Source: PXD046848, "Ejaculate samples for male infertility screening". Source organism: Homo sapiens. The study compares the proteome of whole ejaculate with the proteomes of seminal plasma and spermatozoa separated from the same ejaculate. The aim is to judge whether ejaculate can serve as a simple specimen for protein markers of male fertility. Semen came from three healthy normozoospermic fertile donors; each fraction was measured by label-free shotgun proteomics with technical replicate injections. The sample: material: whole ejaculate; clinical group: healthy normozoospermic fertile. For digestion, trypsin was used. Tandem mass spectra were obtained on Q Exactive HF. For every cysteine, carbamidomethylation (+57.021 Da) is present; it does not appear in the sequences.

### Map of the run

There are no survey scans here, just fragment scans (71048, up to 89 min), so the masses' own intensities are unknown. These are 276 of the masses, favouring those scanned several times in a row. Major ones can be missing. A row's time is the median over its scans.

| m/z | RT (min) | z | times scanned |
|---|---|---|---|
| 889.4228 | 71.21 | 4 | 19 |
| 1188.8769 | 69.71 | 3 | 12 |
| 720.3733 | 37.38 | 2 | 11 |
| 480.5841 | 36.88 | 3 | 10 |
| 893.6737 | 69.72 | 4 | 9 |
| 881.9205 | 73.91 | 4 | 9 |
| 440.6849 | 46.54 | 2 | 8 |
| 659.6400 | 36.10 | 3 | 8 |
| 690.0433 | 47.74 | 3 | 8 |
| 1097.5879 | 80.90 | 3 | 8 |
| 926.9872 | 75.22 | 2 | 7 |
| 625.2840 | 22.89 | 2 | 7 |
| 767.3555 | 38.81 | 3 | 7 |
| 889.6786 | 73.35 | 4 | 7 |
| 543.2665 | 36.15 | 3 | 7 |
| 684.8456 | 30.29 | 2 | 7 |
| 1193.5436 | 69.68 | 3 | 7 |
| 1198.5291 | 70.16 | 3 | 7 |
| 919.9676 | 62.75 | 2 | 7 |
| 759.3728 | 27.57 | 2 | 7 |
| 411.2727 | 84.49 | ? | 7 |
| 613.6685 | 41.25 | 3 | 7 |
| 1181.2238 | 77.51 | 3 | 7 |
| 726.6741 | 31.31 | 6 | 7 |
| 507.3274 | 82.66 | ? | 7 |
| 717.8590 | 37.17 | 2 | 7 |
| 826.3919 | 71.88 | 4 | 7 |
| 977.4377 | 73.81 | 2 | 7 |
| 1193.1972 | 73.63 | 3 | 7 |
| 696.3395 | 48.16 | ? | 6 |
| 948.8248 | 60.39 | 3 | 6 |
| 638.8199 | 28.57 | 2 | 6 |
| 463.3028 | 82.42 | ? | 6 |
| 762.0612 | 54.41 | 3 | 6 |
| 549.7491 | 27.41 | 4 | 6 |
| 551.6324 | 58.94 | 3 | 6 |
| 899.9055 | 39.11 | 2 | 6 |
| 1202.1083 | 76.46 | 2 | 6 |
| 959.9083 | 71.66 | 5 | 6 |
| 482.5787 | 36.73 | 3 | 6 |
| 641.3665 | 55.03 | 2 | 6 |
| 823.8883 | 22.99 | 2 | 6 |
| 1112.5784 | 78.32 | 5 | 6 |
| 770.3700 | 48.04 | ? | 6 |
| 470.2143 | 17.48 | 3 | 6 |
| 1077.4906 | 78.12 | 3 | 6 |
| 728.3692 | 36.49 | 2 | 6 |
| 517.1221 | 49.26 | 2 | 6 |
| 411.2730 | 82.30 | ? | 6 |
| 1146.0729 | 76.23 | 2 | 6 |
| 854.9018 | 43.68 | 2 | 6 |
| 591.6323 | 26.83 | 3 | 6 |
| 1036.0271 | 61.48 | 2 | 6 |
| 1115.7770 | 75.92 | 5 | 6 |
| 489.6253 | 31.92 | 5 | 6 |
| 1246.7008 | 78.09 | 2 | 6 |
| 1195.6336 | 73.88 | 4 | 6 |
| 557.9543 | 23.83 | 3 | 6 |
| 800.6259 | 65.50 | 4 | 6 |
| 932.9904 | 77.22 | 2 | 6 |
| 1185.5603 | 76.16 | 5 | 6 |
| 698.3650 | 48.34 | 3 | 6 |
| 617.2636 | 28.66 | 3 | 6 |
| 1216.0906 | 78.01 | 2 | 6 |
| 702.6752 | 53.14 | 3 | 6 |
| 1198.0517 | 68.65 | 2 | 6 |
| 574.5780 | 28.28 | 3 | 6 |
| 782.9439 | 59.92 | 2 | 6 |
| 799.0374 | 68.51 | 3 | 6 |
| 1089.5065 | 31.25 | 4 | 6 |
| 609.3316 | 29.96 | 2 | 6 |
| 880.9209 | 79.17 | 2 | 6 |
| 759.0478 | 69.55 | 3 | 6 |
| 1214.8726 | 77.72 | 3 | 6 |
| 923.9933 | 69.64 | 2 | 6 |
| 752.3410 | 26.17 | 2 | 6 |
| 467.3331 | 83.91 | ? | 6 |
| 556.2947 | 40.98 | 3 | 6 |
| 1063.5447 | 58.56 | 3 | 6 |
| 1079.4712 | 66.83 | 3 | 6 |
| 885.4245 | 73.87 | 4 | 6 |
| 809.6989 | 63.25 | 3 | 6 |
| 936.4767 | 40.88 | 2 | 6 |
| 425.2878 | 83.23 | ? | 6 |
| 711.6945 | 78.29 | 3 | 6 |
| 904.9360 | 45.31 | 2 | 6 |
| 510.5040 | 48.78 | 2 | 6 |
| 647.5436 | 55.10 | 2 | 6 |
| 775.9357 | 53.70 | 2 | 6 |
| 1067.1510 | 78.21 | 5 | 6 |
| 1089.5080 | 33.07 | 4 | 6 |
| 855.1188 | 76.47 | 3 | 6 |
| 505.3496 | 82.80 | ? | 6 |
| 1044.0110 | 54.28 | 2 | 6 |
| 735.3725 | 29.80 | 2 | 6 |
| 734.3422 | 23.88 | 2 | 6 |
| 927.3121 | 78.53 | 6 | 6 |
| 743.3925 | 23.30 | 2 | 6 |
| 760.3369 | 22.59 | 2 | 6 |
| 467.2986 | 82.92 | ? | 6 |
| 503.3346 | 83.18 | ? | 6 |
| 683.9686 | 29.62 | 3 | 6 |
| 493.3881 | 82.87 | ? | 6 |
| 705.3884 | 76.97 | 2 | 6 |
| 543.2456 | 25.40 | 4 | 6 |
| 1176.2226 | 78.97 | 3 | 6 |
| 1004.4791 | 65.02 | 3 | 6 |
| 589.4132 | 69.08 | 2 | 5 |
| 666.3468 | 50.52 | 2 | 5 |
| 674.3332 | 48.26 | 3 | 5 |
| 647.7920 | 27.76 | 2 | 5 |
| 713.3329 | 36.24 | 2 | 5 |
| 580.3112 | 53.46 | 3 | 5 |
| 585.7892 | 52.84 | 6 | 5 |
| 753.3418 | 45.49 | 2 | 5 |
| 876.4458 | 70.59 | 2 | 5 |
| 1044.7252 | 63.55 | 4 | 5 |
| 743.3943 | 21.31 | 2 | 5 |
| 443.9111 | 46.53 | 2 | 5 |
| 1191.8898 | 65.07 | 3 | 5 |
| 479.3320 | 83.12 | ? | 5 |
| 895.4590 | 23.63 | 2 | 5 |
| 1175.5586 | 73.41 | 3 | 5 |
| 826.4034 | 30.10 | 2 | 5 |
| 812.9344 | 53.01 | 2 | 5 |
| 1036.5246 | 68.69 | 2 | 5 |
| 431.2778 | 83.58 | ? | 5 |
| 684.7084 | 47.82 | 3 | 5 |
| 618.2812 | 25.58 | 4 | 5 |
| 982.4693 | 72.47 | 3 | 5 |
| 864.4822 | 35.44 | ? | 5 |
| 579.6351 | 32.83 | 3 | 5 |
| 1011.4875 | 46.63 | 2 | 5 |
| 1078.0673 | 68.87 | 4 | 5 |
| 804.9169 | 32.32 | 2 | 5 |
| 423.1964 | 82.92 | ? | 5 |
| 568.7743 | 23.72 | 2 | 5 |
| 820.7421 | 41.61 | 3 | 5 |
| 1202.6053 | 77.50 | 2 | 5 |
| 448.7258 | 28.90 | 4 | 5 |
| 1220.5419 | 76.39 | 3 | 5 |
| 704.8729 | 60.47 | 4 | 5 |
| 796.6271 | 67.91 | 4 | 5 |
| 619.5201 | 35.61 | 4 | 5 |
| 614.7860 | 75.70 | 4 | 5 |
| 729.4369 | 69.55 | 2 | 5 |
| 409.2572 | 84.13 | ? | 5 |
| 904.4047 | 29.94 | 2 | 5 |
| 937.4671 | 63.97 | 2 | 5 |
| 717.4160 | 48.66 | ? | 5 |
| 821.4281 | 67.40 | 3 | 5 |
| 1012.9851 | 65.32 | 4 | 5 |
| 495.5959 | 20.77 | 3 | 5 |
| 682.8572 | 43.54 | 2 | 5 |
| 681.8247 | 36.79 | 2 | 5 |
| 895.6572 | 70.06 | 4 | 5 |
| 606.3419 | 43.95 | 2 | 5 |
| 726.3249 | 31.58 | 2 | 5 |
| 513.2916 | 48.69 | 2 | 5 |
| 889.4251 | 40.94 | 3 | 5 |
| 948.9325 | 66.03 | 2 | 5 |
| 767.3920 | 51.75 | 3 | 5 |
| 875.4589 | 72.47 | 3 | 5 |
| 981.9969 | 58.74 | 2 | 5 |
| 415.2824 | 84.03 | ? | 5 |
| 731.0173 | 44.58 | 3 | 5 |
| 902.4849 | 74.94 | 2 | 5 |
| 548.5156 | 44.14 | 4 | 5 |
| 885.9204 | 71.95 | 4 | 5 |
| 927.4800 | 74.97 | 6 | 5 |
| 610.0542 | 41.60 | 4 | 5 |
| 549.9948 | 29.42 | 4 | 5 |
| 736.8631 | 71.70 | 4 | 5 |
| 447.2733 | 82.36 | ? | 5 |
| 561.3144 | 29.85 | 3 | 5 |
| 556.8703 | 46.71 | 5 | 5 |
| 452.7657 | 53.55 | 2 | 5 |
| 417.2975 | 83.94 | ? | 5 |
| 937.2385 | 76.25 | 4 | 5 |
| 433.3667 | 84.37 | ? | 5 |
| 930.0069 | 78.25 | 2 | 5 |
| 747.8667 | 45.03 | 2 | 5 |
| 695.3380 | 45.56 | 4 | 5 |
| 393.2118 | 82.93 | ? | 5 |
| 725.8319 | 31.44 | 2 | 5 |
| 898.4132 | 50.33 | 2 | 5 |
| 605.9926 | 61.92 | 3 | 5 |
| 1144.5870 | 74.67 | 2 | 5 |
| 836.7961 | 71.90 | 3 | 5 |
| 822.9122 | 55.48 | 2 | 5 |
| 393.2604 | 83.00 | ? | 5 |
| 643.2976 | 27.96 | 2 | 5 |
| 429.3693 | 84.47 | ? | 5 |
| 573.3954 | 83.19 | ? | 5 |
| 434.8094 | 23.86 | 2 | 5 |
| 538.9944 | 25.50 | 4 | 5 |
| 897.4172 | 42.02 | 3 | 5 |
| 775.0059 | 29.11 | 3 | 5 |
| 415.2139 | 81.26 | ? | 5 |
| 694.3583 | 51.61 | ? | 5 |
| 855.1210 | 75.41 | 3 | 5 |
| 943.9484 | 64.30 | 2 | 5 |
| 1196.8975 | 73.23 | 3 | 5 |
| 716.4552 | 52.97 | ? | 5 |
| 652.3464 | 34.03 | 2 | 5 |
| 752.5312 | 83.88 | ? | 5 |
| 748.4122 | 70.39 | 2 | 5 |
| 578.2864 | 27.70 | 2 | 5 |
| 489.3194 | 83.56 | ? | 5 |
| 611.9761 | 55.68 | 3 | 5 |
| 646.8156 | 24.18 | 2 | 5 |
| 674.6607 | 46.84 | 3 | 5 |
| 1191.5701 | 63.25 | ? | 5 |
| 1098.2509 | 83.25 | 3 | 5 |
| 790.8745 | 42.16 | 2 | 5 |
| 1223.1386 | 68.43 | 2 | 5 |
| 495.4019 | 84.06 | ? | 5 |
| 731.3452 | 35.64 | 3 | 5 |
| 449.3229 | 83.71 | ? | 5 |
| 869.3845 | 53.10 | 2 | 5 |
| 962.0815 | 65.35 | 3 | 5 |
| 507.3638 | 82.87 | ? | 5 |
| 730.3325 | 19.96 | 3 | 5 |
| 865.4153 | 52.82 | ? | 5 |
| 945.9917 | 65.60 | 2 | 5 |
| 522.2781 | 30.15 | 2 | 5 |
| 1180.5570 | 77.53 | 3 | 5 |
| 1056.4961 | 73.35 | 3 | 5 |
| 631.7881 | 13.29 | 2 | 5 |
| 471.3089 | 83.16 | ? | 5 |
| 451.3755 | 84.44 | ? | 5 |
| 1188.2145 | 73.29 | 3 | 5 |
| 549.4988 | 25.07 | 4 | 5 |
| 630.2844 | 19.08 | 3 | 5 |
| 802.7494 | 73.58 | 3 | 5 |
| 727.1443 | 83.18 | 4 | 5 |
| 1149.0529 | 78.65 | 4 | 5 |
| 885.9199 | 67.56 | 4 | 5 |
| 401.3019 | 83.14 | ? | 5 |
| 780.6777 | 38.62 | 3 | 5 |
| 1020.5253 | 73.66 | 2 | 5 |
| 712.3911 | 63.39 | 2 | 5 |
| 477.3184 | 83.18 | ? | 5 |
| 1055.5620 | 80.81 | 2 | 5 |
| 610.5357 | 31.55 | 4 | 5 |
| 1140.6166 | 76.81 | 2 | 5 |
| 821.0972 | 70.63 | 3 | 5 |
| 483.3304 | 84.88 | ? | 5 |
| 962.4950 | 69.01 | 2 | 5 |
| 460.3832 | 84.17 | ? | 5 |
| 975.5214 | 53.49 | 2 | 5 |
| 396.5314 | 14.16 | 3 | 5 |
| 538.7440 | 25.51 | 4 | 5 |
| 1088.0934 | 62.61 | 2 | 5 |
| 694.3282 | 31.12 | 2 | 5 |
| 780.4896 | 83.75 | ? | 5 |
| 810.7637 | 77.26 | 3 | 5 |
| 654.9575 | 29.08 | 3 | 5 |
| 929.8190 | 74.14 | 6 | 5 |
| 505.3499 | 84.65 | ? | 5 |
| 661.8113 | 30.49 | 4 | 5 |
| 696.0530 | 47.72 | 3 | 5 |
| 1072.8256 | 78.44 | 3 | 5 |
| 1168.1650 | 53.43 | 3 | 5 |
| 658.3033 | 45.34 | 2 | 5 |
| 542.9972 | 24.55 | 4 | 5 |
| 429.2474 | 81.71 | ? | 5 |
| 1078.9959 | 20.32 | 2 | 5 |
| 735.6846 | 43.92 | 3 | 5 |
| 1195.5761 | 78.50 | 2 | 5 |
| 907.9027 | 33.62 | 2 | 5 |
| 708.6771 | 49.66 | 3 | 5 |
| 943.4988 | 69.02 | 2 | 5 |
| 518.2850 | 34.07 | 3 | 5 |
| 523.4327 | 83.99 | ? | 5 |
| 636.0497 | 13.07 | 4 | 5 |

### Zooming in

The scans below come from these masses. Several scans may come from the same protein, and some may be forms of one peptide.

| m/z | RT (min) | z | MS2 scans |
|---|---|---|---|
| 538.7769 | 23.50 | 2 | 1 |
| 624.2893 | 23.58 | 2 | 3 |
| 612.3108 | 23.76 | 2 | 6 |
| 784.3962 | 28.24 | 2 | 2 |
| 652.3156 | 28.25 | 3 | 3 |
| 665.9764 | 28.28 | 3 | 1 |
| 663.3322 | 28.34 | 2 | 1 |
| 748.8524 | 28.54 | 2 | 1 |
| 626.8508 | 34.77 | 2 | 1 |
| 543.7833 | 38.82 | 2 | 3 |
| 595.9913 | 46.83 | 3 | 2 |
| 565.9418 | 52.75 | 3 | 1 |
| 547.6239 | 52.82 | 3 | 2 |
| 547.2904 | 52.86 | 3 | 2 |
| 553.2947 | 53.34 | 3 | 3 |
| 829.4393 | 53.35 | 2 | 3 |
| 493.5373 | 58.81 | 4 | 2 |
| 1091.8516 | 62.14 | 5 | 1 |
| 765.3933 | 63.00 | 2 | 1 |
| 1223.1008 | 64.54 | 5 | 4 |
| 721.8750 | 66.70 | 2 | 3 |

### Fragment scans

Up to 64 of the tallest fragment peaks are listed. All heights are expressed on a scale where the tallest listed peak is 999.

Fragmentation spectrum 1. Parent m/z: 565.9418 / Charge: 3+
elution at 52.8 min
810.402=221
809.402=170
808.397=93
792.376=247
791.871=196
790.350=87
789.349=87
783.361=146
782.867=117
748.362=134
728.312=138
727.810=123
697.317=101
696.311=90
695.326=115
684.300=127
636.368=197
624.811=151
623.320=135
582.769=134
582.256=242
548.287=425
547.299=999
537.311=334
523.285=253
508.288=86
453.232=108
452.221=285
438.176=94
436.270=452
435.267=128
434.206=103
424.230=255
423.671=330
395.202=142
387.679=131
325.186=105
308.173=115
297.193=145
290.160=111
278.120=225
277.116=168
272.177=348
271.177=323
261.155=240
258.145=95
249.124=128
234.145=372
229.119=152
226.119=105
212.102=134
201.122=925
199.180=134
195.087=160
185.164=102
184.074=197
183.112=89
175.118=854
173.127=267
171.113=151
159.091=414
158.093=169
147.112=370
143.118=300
Hits:
1. LSGLHGQDLFGIWSK with a calcium ion in place of two protons (+37.947 Da) (unlocalised) (90%)
Protein: Prostatic acid phosphatase (ACP3, P15309)
Interpreted peaks: y1 = 147.112 | imm W = 159.091 | a2 = 173.127 | b2-H2O = 183.112 | b2 = 201.122 | y2 = 234.145 | b3 = 258.145 | GLH internal = 308.173 | SGLH internal = 395.202 | b8++ = 423.671 | b5 = 508.288 | b6-H2O = 547.299 | b11++ = 582.256 | y13++ = 748.362 | y14-H2O++ = 782.867 | y14-NH3++ = 783.361 | y14++ = 791.871 | y14++ iso1 = 792.376

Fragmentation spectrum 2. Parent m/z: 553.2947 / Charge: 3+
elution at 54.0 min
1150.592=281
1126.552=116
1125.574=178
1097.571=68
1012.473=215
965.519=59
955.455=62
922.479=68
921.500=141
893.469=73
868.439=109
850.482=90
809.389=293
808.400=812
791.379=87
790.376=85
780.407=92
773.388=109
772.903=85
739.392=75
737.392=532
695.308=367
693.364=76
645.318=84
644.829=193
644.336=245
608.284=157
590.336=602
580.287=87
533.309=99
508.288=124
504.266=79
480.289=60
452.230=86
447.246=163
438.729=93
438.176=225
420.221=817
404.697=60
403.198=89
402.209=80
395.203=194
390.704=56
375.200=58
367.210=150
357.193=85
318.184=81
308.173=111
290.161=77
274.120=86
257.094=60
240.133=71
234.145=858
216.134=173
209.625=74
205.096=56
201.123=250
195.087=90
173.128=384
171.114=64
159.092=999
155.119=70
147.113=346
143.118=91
Against scan 1, the neutral mass is about 37.94 Da lighter. The peaks in common include that scan's b2, b5, y1 and y2. Moved by the same mass, divided by the ion's charge: scan 1's b8++ to 404.697, y14++ to 772.903.
Hits:
1. LSGLHGQDLFGIWSK (99%)
Protein: Prostatic acid phosphatase (ACP3, P15309)
Interpreted peaks: GL-CO internal = 143.118 | y1 = 147.113 | imm W = 159.092 | GL internal = 171.114 | a2 = 173.128 | HG internal = 195.087 | b2 = 201.123 | FG internal = 205.096 | y2-H2O = 216.134 | y2 = 234.145 | b3-H2O = 240.133 | WS internal = 274.120 | GLH internal = 308.173 | LFG internal = 318.184 | GIW internal = 357.193 | SGLH internal = 395.203 | y3-H2O = 402.209 | y3-NH3 = 403.198 | b8++ = 404.697 | y3 = 420.221 | HGQD internal = 438.176 | b9-H2O++ = 452.230 | b5 = 508.288 | y4 = 533.309 | y5 = 590.336 | y11++ = 644.336 | b7 = 693.364 | y6 = 737.392 | y14++ = 772.903 | b8-H2O = 790.376 | b8-NH3 = 791.379 | b8 = 808.400 | y7 = 850.482 | y8 = 965.519 | a11 = 1097.571 | b11 = 1125.574 | y10 = 1150.592

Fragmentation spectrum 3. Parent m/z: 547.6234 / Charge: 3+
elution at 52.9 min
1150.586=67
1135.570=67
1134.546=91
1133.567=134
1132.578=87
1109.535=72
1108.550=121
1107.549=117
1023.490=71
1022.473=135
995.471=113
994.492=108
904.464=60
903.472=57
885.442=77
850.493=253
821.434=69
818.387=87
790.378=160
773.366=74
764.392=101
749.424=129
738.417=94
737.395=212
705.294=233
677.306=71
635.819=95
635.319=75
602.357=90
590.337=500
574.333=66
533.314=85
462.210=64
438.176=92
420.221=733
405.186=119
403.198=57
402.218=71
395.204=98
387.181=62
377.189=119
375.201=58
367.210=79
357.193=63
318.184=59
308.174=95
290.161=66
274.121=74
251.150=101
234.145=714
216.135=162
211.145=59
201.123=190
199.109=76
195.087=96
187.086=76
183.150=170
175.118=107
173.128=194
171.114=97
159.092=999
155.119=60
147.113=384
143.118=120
Relative to scan 2, the neutral mass is about 17.01 Da lighter. Recurring here: scan 2's b2, y1, y2, y3, y4, y5, y6 and y7. Shifted by that mass, divided by the ion's charge: scan 2's b11 to 1108.550, y10 to 1133.567, y11++ to 635.819, y14++ to 764.392.
Hits:
1. LSGLHGQ[-17.0265]DLFGIWSK (70%)
2. other (30%)
Protein: Prostatic acid phosphatase (ACP3, P15309), if the peptide is right
Interpreted peaks: GL-CO internal = 143.118 | y1 = 147.113 | imm W = 159.092 | GL internal = 171.114 | a2 = 173.128 | HG internal = 195.087 | b2 = 201.123 | y2-H2O = 216.135 | y2 = 234.145 | LH internal = 251.150 | WS internal = 274.121 | GLH internal = 308.174 | LFG internal = 318.184 | GIW internal = 357.193 | b8-H2O++ = 387.181 | SGLH internal = 395.204 | y3-H2O = 402.218 | y3-NH3 = 403.198 | y3 = 420.221 | y4 = 533.314 | y5 = 590.337 | y11++ = 635.819 | y6 = 737.395 | y14++ = 764.392 | b8-H2O = 773.366 | y7 = 850.493 | b9 = 904.464 | b11 = 1108.550 | y10 = 1133.567

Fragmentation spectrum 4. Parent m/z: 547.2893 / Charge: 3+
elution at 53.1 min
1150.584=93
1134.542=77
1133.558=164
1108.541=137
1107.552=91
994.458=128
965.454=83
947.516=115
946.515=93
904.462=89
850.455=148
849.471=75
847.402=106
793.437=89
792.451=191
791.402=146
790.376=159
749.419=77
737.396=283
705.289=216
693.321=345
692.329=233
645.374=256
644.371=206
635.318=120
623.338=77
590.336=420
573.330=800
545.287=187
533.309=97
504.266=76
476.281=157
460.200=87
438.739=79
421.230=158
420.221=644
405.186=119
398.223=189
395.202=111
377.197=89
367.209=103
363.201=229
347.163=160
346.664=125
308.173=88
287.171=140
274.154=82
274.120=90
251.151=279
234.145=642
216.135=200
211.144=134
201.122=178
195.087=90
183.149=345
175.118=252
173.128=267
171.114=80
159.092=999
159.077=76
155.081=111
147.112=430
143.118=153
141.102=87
Hits:
1. LSGLHGQD[-18.0106]LFGIWSK (50%)
2. other (50%)
Protein: Prostatic acid phosphatase (ACP3, P15309), if the peptide is right
Interpreted peaks: y1 = 147.112 | imm W = 159.092 | a2 = 173.128 | b2 = 201.122 | y2-H2O = 216.135 | y2 = 234.145 | b6-H2O++ = 274.154 | GLH internal = 308.173 | SGLH internal = 395.202 | y3 = 420.221 | y4 = 533.309 | b11-H2O++ = 545.287 | y5 = 590.336 | y11++ = 635.318 | y6 = 737.396 | b8 = 790.376 | y8 = 947.516 | b11 = 1107.552

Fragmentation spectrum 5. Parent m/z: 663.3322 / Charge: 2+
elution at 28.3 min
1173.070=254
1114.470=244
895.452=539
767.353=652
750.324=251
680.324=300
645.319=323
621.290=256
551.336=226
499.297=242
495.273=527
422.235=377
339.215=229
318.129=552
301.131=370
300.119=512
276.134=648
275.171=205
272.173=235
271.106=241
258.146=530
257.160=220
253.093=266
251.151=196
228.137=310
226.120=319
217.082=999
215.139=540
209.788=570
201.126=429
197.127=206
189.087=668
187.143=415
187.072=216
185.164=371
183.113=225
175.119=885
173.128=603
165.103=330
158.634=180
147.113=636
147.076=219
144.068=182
Hits:
1. SETLKSEEFQK (99%)
Protein: Prostatic acid phosphatase (ACP3, P15309)
Interpreted peaks: y1 = 147.113 | a2 = 189.087 | b2 = 217.082 | y2-H2O = 257.160 | y2-NH3 = 258.146 | y2 = 275.171 | b3-H2O = 300.119 | b3 = 318.129 | y3 = 422.235 | y5 = 680.324 | y6-NH3 = 750.324 | y6 = 767.353 | y7 = 895.452

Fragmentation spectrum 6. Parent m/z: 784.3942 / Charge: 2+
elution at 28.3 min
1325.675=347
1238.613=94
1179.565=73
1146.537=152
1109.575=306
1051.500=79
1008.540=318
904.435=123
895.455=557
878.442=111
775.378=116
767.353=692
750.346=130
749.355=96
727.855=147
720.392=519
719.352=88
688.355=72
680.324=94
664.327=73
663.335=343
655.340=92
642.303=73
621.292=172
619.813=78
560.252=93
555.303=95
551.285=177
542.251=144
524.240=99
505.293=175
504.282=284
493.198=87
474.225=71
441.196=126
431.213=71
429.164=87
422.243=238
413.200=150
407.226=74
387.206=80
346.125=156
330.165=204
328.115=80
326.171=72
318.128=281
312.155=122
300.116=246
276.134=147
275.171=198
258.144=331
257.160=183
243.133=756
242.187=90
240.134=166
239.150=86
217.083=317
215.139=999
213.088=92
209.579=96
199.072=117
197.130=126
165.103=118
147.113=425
Against scan 5, the neutral mass is about 242.12 Da heavier. The peaks in common include that scan's y1, y2, y3, y5, y6 and y7. Shifted by that mass: that scan's b3 to 560.252 (b5 here).
Hits:
1. LESETLKSEEFQK (99%)
Protein: Prostatic acid phosphatase (ACP3, P15309)
Interpreted peaks: y1 = 147.113 | ES-H2O internal = 199.072 | a2 = 215.139 | ES internal = 217.083 | LK internal = 242.187 | b2 = 243.133 | y2-H2O = 257.160 | y2-NH3 = 258.144 | y2 = 275.171 | FQ internal = 276.134 | SET-H2O internal = 300.116 | b3-H2O = 312.155 | SET internal = 318.128 | ESE-H2O internal = 328.115 | b3 = 330.165 | ESE internal = 346.125 | y3 = 422.243 | SETL internal = 431.213 | b4-H2O = 441.196 | b5-H2O = 542.251 | y4 = 551.285 | y9++ = 555.303 | b5 = 560.252 | y10++ = 619.813 | b6-H2O = 655.340 | y11++ = 663.335 | y5 = 680.324 | y12-NH3++ = 719.352 | y12++ = 727.855 | y6-H2O = 749.355 | y6 = 767.353 | precursor-H2O++ = 775.378 | y7-NH3 = 878.442 | y7 = 895.455 | y8 = 1008.540 | y9 = 1109.575 | b10 = 1146.537 | y10 = 1238.613 | y11 = 1325.675

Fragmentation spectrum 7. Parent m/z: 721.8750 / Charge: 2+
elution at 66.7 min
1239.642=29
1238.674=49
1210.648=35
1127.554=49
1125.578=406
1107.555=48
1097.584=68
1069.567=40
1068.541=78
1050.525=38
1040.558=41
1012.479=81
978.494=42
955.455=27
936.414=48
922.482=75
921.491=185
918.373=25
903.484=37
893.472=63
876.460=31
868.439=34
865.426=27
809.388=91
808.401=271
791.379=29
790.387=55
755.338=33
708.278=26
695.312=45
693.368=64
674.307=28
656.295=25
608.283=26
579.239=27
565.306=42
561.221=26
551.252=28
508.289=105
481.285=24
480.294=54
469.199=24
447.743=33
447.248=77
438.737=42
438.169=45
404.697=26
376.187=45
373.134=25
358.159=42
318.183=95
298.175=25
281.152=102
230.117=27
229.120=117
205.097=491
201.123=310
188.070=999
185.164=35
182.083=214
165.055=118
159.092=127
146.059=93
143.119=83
Compared with scan 2, the neutral mass is about 215.13 Da lighter. The peaks in common include scan 2's b2, b5, b7, b8, b8++ and b11. Shifted by that mass: scan 2's y3 to 205.097 (y1 here), y4 to 318.183 (y2 here).
Hits:
1. LSGLHGQDLFGIW (99%)
Protein: Prostatic acid phosphatase (ACP3, P15309)
Interpreted peaks: imm W = 159.092 | b2 = 201.123 | y1 = 205.097 | DL internal = 229.120 | y2 = 318.183 | DLF internal = 376.187 | b8++ = 404.697 | a5 = 480.294 | b5 = 508.289 | b6 = 565.306 | b7 = 693.368 | b8-H2O = 790.387 | b8-NH3 = 791.379 | b8 = 808.401 | b9-H2O = 903.484 | b9 = 921.491 | a10 = 1040.558 | b10-H2O = 1050.525 | b10 = 1068.541 | b11-H2O = 1107.555 | b11 = 1125.578 | b12 = 1238.674

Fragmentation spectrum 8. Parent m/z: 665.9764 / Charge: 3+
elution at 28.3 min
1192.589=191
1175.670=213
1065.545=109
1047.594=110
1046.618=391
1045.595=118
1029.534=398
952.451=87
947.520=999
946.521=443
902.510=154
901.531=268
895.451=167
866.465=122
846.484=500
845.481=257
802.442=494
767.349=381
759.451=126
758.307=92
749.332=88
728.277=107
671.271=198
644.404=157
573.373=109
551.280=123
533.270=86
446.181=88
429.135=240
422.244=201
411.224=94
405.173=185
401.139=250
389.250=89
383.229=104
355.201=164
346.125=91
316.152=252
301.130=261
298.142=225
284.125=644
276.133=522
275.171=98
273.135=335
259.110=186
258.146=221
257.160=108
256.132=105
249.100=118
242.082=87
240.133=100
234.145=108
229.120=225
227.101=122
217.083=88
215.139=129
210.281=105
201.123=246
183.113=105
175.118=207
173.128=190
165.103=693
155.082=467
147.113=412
Compared with scan 6, this peptide measures about 428.13 Da heavier. Shared peaks include scan 6's y1, y2, y3, y4, y6 and y7. Moved by the same mass: that scan's b2 to 671.271 (b5 here).
Hits:
1. FQELESETLKSEEFQK, carrying an aluminium ion in place of three protons (+23.958 Da) at an undetermined site (90%)
Protein: Prostatic acid phosphatase (ACP3, P15309)
Interpreted peaks: y1 = 147.113 | y2-H2O = 257.160 | y2-NH3 = 258.146 | b2-NH3 = 259.110 | y2 = 275.171 | b2 = 276.133 | ESE internal = 346.125 | a3 = 401.139 | EFQ internal = 405.173 | y3 = 422.244 | b3 = 429.135 | y4-H2O = 533.270 | y4 = 551.280 | b5 = 671.271 | y6-H2O = 749.332 | y6 = 767.349 | y7 = 895.451

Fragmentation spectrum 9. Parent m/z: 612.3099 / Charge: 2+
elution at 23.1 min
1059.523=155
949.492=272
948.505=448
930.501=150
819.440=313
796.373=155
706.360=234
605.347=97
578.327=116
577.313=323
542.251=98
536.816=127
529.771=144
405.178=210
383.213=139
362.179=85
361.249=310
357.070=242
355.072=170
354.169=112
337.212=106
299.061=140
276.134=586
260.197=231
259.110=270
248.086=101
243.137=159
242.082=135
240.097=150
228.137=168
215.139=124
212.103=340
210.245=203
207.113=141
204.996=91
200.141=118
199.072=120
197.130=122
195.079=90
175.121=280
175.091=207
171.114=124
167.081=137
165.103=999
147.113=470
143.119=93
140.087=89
Hits:
1. FQELESETLK (99%)
Protein: Prostatic acid phosphatase (ACP3, P15309)
Interpreted peaks: y1 = 147.113 | b2-NH3 = 259.110 | y2 = 260.197 | b2 = 276.134 | y3 = 361.249 | b3 = 405.178 | y9-H2O++ = 529.771 | y5 = 577.313 | y6 = 706.360 | y7 = 819.440 | y8 = 948.505 | y9-NH3 = 1059.523

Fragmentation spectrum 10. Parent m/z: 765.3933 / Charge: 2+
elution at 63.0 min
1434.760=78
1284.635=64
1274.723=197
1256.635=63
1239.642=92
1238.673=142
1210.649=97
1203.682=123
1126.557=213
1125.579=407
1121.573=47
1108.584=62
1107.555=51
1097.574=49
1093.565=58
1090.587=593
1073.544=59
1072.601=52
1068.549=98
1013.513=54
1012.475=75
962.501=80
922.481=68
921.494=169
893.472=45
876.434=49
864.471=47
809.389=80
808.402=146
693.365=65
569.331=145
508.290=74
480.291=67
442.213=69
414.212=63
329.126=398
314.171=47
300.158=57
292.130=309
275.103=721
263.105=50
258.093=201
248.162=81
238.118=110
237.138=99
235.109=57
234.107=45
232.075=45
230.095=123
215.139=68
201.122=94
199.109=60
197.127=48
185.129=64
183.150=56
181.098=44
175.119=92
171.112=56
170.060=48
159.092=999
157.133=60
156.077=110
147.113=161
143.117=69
Compared with scan 7, the neutral mass is about 87.04 Da heavier. Recurring here: that scan's b2, b5, b7, b8, b9, b10, b11 and b12. Shifted by that mass: scan 7's y1 to 292.130 (y2 here).
Hits:
1. LSGLHGQDLFGIWS (99%)
Protein: Prostatic acid phosphatase (ACP3, P15309)
Interpreted peaks: imm W = 159.092 | b2 = 201.122 | y2 = 292.130 | b5 = 508.290 | b7 = 693.365 | b8 = 808.402 | b9 = 921.494 | b10 = 1068.549 | a11 = 1097.574 | b11-H2O = 1107.555 | b11 = 1125.579 | b12 = 1238.673

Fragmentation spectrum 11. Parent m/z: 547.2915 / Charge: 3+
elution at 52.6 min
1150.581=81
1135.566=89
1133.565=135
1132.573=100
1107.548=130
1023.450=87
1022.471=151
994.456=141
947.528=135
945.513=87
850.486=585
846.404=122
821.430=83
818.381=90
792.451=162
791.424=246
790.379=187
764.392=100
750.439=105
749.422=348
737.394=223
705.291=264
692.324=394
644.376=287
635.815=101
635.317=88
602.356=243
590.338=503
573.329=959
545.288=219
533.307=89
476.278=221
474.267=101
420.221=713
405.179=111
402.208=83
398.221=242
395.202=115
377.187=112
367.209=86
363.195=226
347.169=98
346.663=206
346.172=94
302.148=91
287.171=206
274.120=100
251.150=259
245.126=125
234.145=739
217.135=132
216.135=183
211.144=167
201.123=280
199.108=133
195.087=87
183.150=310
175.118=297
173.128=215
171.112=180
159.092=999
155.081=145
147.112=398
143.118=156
Relative to scan 2, the neutral mass is about 18.01 Da lighter. Recurring here: scan 2's b2, y1, y2, y3, y4, y5, y6 and y7. Shifted by that mass, divided by the ion's charge: scan 2's b8 to 790.379, b11 to 1107.548, y10 to 1132.573, y11++ to 635.317.
Hits:
1. LSGLHGQD[-18.0106]LFGIWSK (80%)
2. other (20%)
Protein: Prostatic acid phosphatase (ACP3, P15309), if the peptide is right
Interpreted peaks: GL-CO internal = 143.118 | y1 = 147.112 | imm W = 159.092 | GL internal = 171.112 | a2 = 173.128 | HG internal = 195.087 | b2 = 201.123 | y2-H2O = 216.135 | y2 = 234.145 | LH internal = 251.150 | WS internal = 274.120 | SGLH internal = 395.202 | y3-H2O = 402.208 | y3 = 420.221 | y4 = 533.307 | y5 = 590.338 | y11++ = 635.317 | y11++ iso1 = 635.815 | y6 = 737.394 | b8 = 790.379 | y7 = 850.486 | b11 = 1107.548 | y10 = 1132.573

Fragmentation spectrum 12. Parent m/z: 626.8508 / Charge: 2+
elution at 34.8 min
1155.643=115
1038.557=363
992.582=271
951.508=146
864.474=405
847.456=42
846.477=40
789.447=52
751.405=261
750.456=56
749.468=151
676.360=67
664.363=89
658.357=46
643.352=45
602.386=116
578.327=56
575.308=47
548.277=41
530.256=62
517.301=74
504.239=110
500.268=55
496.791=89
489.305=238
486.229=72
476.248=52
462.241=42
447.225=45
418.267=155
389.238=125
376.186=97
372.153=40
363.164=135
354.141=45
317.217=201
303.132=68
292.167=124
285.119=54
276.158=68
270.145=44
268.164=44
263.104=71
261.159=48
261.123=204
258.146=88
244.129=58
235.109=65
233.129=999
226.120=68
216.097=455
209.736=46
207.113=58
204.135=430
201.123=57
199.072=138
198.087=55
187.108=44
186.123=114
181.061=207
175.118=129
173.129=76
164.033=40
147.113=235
Hits:
1. PYKDFIATLGK (99%)
Protein: Prostatic acid phosphatase (ACP3, P15309)
Interpreted peaks: y1 = 147.113 | y2-H2O = 186.123 | y2-NH3 = 187.108 | y2 = 204.135 | a2 = 233.129 | DF-CO internal = 235.109 | KD internal = 244.129 | b2 = 261.123 | FI internal = 261.159 | DF internal = 263.104 | YK internal = 292.167 | y3 = 317.217 | DFI internal = 376.186 | y4 = 418.267 | DFIA internal = 447.225 | a4 = 476.248 | b4-H2O = 486.229 | y5 = 489.305 | y9++ = 496.791 | b4 = 504.239 | y10++ = 578.327 | y6 = 602.386 | y7 = 749.468 | y8-H2O = 846.477 | y8-NH3 = 847.456 | y8 = 864.474 | y9 = 992.582 | y10 = 1155.643

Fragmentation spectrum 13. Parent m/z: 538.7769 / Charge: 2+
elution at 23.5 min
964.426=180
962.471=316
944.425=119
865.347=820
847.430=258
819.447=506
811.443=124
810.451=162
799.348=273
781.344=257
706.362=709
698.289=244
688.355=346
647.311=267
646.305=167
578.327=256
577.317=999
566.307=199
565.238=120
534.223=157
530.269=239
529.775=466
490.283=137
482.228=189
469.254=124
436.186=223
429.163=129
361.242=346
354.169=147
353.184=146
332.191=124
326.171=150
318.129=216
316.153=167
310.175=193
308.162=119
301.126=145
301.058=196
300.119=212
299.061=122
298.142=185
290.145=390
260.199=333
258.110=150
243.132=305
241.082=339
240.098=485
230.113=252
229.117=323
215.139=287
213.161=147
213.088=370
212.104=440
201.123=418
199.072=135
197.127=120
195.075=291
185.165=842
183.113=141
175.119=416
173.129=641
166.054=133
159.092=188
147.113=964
Compared with scan 9, this peptide measures about 147.07 Da lighter. Recurring here: that scan's y1, y2, y3, y5, y6 and y7. Shifted by that mass: scan 9's b3 to 258.110 (b2 here).
Hits:
1. QELESETLK (99%)
Protein: Prostatic acid phosphatase (ACP3, P15309)
Interpreted peaks: y1 = 147.113 | a2 = 230.113 | b2-H2O = 240.098 | b2-NH3 = 241.082 | b2 = 258.110 | y2 = 260.199 | SET-H2O internal = 300.119 | SET internal = 318.129 | b3-H2O = 353.184 | b3-NH3 = 354.169 | y3 = 361.242 | b4-H2O = 482.228 | y4 = 490.283 | precursor-H2O++ = 529.775 | precursor-NH3++ = 530.269 | y5 = 577.317 | y6-H2O = 688.355 | b6-H2O = 698.289 | y6 = 706.362 | b7-H2O = 799.348 | y7 = 819.447

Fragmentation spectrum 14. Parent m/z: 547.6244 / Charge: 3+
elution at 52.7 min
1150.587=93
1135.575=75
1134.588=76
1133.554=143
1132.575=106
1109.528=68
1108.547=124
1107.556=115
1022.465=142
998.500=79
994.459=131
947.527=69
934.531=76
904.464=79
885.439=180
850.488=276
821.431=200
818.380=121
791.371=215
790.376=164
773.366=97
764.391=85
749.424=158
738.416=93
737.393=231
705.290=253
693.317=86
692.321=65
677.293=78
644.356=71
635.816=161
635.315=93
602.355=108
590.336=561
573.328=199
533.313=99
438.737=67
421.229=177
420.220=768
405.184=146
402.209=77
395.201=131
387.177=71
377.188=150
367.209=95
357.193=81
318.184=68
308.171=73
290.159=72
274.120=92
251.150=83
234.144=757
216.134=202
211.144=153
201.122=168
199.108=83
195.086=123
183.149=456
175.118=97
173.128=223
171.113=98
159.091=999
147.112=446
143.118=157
Hits:
1. LSGLHGQ[-17.0265]DLFGIWSK (35%)
2. other (65%)
Protein: Prostatic acid phosphatase (ACP3, P15309), if the peptide is right
Interpreted peaks: GL-CO internal = 143.118 | y1 = 147.112 | imm W = 159.091 | GL internal = 171.113 | a2 = 173.128 | HG internal = 195.086 | b2 = 201.122 | y2-H2O = 216.134 | y2 = 234.144 | LH internal = 251.150 | WS internal = 274.120 | GLH internal = 308.171 | LFG internal = 318.184 | GIW internal = 357.193 | b8-H2O++ = 387.177 | y3-H2O = 402.209 | y3 = 420.220 | y4 = 533.313 | y5 = 590.336 | y11++ = 635.816 | y6 = 737.393 | y14++ = 764.391 | b8-H2O = 773.366 | b8 = 791.371 | y7 = 850.488 | b9 = 904.464 | b11 = 1108.547 | y10 = 1133.554

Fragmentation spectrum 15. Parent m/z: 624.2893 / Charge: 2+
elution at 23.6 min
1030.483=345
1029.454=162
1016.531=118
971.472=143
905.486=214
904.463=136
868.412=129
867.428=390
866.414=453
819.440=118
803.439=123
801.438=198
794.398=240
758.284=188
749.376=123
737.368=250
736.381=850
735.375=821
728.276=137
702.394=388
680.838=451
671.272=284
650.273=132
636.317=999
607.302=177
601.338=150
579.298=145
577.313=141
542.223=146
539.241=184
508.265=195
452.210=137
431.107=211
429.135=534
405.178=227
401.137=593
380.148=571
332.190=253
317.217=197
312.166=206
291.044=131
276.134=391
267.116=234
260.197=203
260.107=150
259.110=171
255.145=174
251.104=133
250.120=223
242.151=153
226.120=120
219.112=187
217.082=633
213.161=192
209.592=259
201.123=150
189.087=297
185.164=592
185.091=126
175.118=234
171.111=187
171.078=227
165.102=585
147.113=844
Relative to scan 9, the neutral mass is about 23.96 Da heavier. The peaks in common include scan 9's b2, y1, y2, y5 and y7. Moved by the same mass: that scan's b3 to 429.135.
Hits:
1. FQELESETLK with an aluminium ion in place of three protons (+23.958 Da); the site is not settled (90%)
Protein: Prostatic acid phosphatase (ACP3, P15309)
Interpreted peaks: y1 = 147.113 | b2-NH3 = 259.110 | y2 = 260.197 | b2 = 276.134 | a3 = 401.137 | b3 = 429.135 | b4 = 542.223 | y5 = 577.313 | b5 = 671.272 | b6 = 758.284 | y7-H2O = 801.438 | y7 = 819.440

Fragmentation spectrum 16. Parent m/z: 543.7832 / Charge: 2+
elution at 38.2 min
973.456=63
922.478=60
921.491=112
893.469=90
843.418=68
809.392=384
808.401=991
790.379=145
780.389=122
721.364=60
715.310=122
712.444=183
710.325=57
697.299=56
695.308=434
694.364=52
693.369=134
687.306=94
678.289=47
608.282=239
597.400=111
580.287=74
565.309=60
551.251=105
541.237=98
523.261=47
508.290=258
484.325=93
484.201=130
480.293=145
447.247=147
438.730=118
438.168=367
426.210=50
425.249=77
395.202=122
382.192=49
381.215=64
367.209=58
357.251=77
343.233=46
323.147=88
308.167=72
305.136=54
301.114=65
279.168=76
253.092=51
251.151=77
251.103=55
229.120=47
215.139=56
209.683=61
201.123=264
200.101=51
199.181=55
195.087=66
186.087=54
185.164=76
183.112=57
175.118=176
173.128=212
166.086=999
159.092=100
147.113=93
Compared with scan 7, the neutral mass is about 356.18 Da lighter. The peaks in common include that scan's b2, b5, b6, b7, b8 and b9.
Hits:
1. LSGLHGQDLF (98%)
Protein: Prostatic acid phosphatase (ACP3, P15309)
Interpreted peaks: y1 = 166.086 | a2 = 173.128 | b2-H2O = 183.112 | b2 = 201.123 | y2 = 279.168 | GQD internal = 301.114 | HGQ internal = 323.147 | SGLH internal = 395.202 | a5 = 480.293 | b5 = 508.290 | b6 = 565.309 | b7 = 693.369 | b8-H2O = 790.379 | b8 = 808.401 | b9 = 921.491 | y9 = 973.456

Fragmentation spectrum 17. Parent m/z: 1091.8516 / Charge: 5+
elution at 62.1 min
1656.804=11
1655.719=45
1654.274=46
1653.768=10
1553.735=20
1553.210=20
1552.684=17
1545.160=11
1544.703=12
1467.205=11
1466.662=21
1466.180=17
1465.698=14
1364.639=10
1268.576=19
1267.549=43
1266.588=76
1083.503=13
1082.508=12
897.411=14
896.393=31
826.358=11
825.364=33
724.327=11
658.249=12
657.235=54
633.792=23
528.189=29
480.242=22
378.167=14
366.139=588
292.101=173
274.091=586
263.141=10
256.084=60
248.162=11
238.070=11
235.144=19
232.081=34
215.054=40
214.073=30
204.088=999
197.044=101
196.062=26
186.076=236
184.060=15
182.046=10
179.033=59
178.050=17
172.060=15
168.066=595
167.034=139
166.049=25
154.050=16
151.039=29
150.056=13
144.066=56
Hits:
1. VYDPLYCESVHNFTLPSWATEDTMTK, glycosylated (about 2351 Da of glycan, composition uncertain) (90%)
Protein: Prostatic acid phosphatase (ACP3, P15309)
Interpreted peaks: HexNAc fragment oxonium = 144.066 | HexNAc-2H2O oxonium = 168.066 | HexNAc-H2O oxonium = 186.076 | HexNAc oxonium = 204.088 | a2 = 235.144 | y2 = 248.162 | b2 = 263.141 | HexHexNAc oxonium = 366.139 | b3 = 378.167 | y4 = 480.242 | Hex2HexNAc oxonium = 528.189 | y11++ = 633.792 | y6 = 724.327 | y7 = 825.364 | y8 = 896.393 | y11 = 1266.588 | Y0++ = 1552.684 | Y1++ = 1654.274

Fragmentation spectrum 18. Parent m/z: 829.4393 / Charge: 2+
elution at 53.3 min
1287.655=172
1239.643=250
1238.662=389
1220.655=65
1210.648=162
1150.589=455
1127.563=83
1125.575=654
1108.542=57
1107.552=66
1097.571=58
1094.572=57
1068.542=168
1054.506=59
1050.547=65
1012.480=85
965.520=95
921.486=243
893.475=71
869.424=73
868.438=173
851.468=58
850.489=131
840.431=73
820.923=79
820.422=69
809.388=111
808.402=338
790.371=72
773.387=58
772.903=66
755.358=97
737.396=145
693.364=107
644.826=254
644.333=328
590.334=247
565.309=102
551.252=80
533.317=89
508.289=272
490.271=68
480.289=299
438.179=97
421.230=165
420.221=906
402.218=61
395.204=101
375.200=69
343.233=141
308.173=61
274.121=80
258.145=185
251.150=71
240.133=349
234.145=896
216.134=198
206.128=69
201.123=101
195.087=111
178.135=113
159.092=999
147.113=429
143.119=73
Same neutral mass as scan 2, in a different charge state. Recurring here: that scan's y4, y5, y6, y7, y8, y10, y11++ and y14++.
Hits:
1. LSGLHGQDLFGIWSK (99%)
Protein: Prostatic acid phosphatase (ACP3, P15309)
Interpreted peaks: y1 = 147.113 | imm W = 159.092 | HG internal = 195.087 | b2 = 201.123 | y2-H2O = 216.134 | y2 = 234.145 | b3-H2O = 240.133 | LH internal = 251.150 | b3 = 258.145 | WS internal = 274.121 | GLH internal = 308.173 | SGLH internal = 395.204 | y3-H2O = 402.218 | y3 = 420.221 | b5-H2O = 490.271 | b5 = 508.289 | y4 = 533.317 | b6 = 565.309 | y5 = 590.334 | y11++ = 644.333 | b7 = 693.364 | y6 = 737.396 | y14++ = 772.903 | b8-H2O = 790.371 | b8 = 808.402 | precursor-H2O++ = 820.422 | precursor-NH3++ = 820.923 | y7 = 850.489 | b9 = 921.486 | y8 = 965.520 | b10-H2O = 1050.547 | b10 = 1068.542 | a11 = 1097.571 | b11-H2O = 1107.552 | b11-NH3 = 1108.542 | b11 = 1125.575 | y10 = 1150.589 | b12-H2O = 1220.655 | b12 = 1238.662 | y11 = 1287.655

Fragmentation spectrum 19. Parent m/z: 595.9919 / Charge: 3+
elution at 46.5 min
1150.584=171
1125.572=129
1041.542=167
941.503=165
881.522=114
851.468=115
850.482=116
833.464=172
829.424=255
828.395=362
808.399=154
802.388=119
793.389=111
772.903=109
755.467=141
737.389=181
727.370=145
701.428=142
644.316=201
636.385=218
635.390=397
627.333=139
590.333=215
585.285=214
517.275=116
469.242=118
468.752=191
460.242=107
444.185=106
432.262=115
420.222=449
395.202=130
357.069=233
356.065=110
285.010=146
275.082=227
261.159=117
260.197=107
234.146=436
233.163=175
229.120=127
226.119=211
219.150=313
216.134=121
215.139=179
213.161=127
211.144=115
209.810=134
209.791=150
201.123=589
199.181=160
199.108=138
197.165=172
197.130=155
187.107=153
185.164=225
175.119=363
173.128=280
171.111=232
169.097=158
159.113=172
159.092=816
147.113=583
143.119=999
Compared with scan 18, the neutral mass is about 128.09 Da heavier. The peaks in common include scan 18's y1, y2, y3, y5, y6, y7, y10 and y14++. Shifted by that mass: that scan's b5 to 636.385 (b6 here).
Hits:
1. KLSGLHGQDLFGIWSK (99%)
Protein: Prostatic acid phosphatase (ACP3, P15309)
Interpreted peaks: y1 = 147.113 | imm W = 159.092 | y2-H2O = 216.134 | y2 = 234.146 | SGLH internal = 395.202 | y3 = 420.222 | b9-NH3++ = 460.242 | b9++ = 468.752 | y5 = 590.333 | b12++ = 627.333 | b6 = 636.385 | y11++ = 644.316 | y6 = 737.389 | y14++ = 772.903 | y15++ = 829.424 | y7-NH3 = 833.464 | y7 = 850.482 | y10 = 1150.584

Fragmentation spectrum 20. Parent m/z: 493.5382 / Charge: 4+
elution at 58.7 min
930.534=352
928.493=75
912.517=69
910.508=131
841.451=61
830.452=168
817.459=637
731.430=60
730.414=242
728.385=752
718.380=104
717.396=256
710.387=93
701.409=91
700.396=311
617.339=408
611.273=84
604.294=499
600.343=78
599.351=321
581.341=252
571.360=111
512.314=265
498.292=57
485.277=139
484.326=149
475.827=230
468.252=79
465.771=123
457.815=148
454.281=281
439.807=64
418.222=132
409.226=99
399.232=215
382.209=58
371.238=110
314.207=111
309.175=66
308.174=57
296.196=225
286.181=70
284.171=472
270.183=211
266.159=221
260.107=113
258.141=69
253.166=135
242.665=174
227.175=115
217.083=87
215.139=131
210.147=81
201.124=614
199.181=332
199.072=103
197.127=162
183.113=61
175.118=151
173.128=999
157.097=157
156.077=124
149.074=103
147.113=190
Hits:
1. LRELSELSLLSLYGIHK (99%)
Protein: Prostatic acid phosphatase (ACP3, P15309)
Interpreted peaks: y1 = 147.113 | LS-CO internal = 173.128 | LS-H2O internal = 183.113 | LL-CO internal = 199.181 | LS internal = 201.124 | SE internal = 217.083 | LL internal = 227.175 | b2-NH3 = 253.166 | y2-H2O = 266.159 | y2 = 284.171 | LSL-H2O internal = 296.196 | y5++ = 309.175 | LSL internal = 314.207 | a3 = 371.238 | b3-NH3 = 382.209 | b3 = 399.232 | y7++ = 409.226 | y4 = 454.281 | y8++ = 465.771 | b4 = 512.314 | b5-H2O = 581.341 | b5 = 599.351 | y5 = 617.339 | a6 = 700.396 | b6-H2O = 710.387 | b6 = 728.385 | y6 = 730.414 | y7 = 817.459 | b8-H2O = 910.508 | y8-H2O = 912.517 | b8 = 928.493 | y8 = 930.534

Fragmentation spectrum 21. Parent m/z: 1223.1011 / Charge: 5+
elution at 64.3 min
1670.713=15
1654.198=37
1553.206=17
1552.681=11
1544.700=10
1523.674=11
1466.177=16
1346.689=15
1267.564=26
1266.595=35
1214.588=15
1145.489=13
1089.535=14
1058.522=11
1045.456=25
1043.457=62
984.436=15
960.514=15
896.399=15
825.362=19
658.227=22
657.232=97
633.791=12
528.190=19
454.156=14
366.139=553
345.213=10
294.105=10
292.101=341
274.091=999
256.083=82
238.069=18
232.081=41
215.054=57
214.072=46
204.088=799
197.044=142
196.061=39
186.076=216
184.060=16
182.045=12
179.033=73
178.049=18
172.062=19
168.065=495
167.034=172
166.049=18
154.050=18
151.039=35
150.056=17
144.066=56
Hits: unassigned

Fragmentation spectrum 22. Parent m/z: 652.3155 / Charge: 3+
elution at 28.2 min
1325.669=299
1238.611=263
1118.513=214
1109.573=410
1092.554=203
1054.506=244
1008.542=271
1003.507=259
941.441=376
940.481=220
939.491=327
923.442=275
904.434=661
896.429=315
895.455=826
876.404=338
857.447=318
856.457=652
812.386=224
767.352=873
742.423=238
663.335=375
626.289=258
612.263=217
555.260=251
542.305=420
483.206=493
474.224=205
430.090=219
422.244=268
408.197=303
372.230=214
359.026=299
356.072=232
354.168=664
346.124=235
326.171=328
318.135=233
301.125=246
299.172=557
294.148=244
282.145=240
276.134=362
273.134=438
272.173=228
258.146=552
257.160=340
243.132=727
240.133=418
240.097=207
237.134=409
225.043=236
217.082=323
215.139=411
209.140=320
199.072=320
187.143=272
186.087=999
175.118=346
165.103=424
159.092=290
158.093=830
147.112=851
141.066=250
Hits: unidentified

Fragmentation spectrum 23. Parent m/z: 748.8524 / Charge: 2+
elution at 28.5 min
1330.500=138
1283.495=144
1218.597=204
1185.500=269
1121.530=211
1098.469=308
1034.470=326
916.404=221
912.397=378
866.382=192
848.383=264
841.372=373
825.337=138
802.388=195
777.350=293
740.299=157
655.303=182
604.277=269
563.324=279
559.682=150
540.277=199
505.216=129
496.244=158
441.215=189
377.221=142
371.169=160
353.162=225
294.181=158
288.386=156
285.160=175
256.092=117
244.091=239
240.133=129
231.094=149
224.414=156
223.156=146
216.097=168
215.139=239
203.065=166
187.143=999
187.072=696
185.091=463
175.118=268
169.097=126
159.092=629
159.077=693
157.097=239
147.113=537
Hits:
1. TLPSWATEDTM[+15.9949]TK (99%)
Protein: Prostatic acid phosphatase (ACP3, P15309)
Interpreted peaks: y1 = 147.113 | imm W = 159.092 | a2 = 187.143 | b2 = 215.139 | b3-H2O = 294.181 | PSW-H2O internal = 353.162 | PSW internal = 371.169 | y4 = 496.244 | y6 = 740.299 | y7 = 841.372 | y8 = 912.397 | y9-CH4SO = 1034.470 | y9 = 1098.469 | y10 = 1185.500

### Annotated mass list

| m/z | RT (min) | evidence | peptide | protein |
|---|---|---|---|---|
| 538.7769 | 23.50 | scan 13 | QELESETLK | ACP3 |
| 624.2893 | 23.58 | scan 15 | FQELESETLK with an aluminium ion in place of three protons (+23.958 Da); the site is not settled | ACP3 |
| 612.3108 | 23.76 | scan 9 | FQELESETLK | ACP3 |
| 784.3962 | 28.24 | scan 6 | LESETLKSEEFQK | ACP3 |
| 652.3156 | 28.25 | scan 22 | unknown | - |
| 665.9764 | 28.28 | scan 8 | FQELESETLKSEEFQK plus an aluminium ion in place of three protons (+23.958 Da), site not determined | ACP3 |
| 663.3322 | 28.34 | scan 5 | SETLKSEEFQK | ACP3 |
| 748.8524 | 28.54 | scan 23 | TLPSWATEDTM[+15.9949]TK | ACP3 |
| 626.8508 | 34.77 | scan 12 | PYKDFIATLGK | ACP3 |
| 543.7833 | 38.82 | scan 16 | LSGLHGQDLF | ACP3 |
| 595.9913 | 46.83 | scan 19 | KLSGLHGQDLFGIWSK | ACP3 |
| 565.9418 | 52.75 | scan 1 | LSGLHGQDLFGIWSK plus a calcium ion in place of two protons (+37.947 Da), site not determined | ACP3 |
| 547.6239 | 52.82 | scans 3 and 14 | LSGLHGQ[-17.0265]DLFGIWSK (uncertain) | ACP3, if the peptide is right |
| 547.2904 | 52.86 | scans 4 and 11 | LSGLHGQD[-18.0106]LFGIWSK (uncertain) | ACP3, if the peptide is right |
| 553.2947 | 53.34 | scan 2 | LSGLHGQDLFGIWSK | ACP3 |
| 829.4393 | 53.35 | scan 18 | LSGLHGQDLFGIWSK | ACP3 |
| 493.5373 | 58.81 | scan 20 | LRELSELSLLSLYGIHK | ACP3 |
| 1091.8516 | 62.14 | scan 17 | VYDPLYCESVHNFTLPSWATEDTMTK plus an N-glycan near 2351 Da; its composition is open | ACP3 |
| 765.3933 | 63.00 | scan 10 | LSGLHGQDLFGIWS | ACP3 |
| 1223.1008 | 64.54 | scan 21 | unknown | - |
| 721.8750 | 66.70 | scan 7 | LSGLHGQDLFGIW | ACP3 |

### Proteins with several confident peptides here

- Scans 1, 2, 5, 6, 7, 8, 9, 10, 12, 13, 15, 16, 17, 18, 19, 20 and 23: 14 peptides of Prostatic acid phosphatase (ACP3, P15309). These scans cover residues 164-179 and 183-251 of its 386 residues. Scans 3, 4, 11 and 14 may belong here too.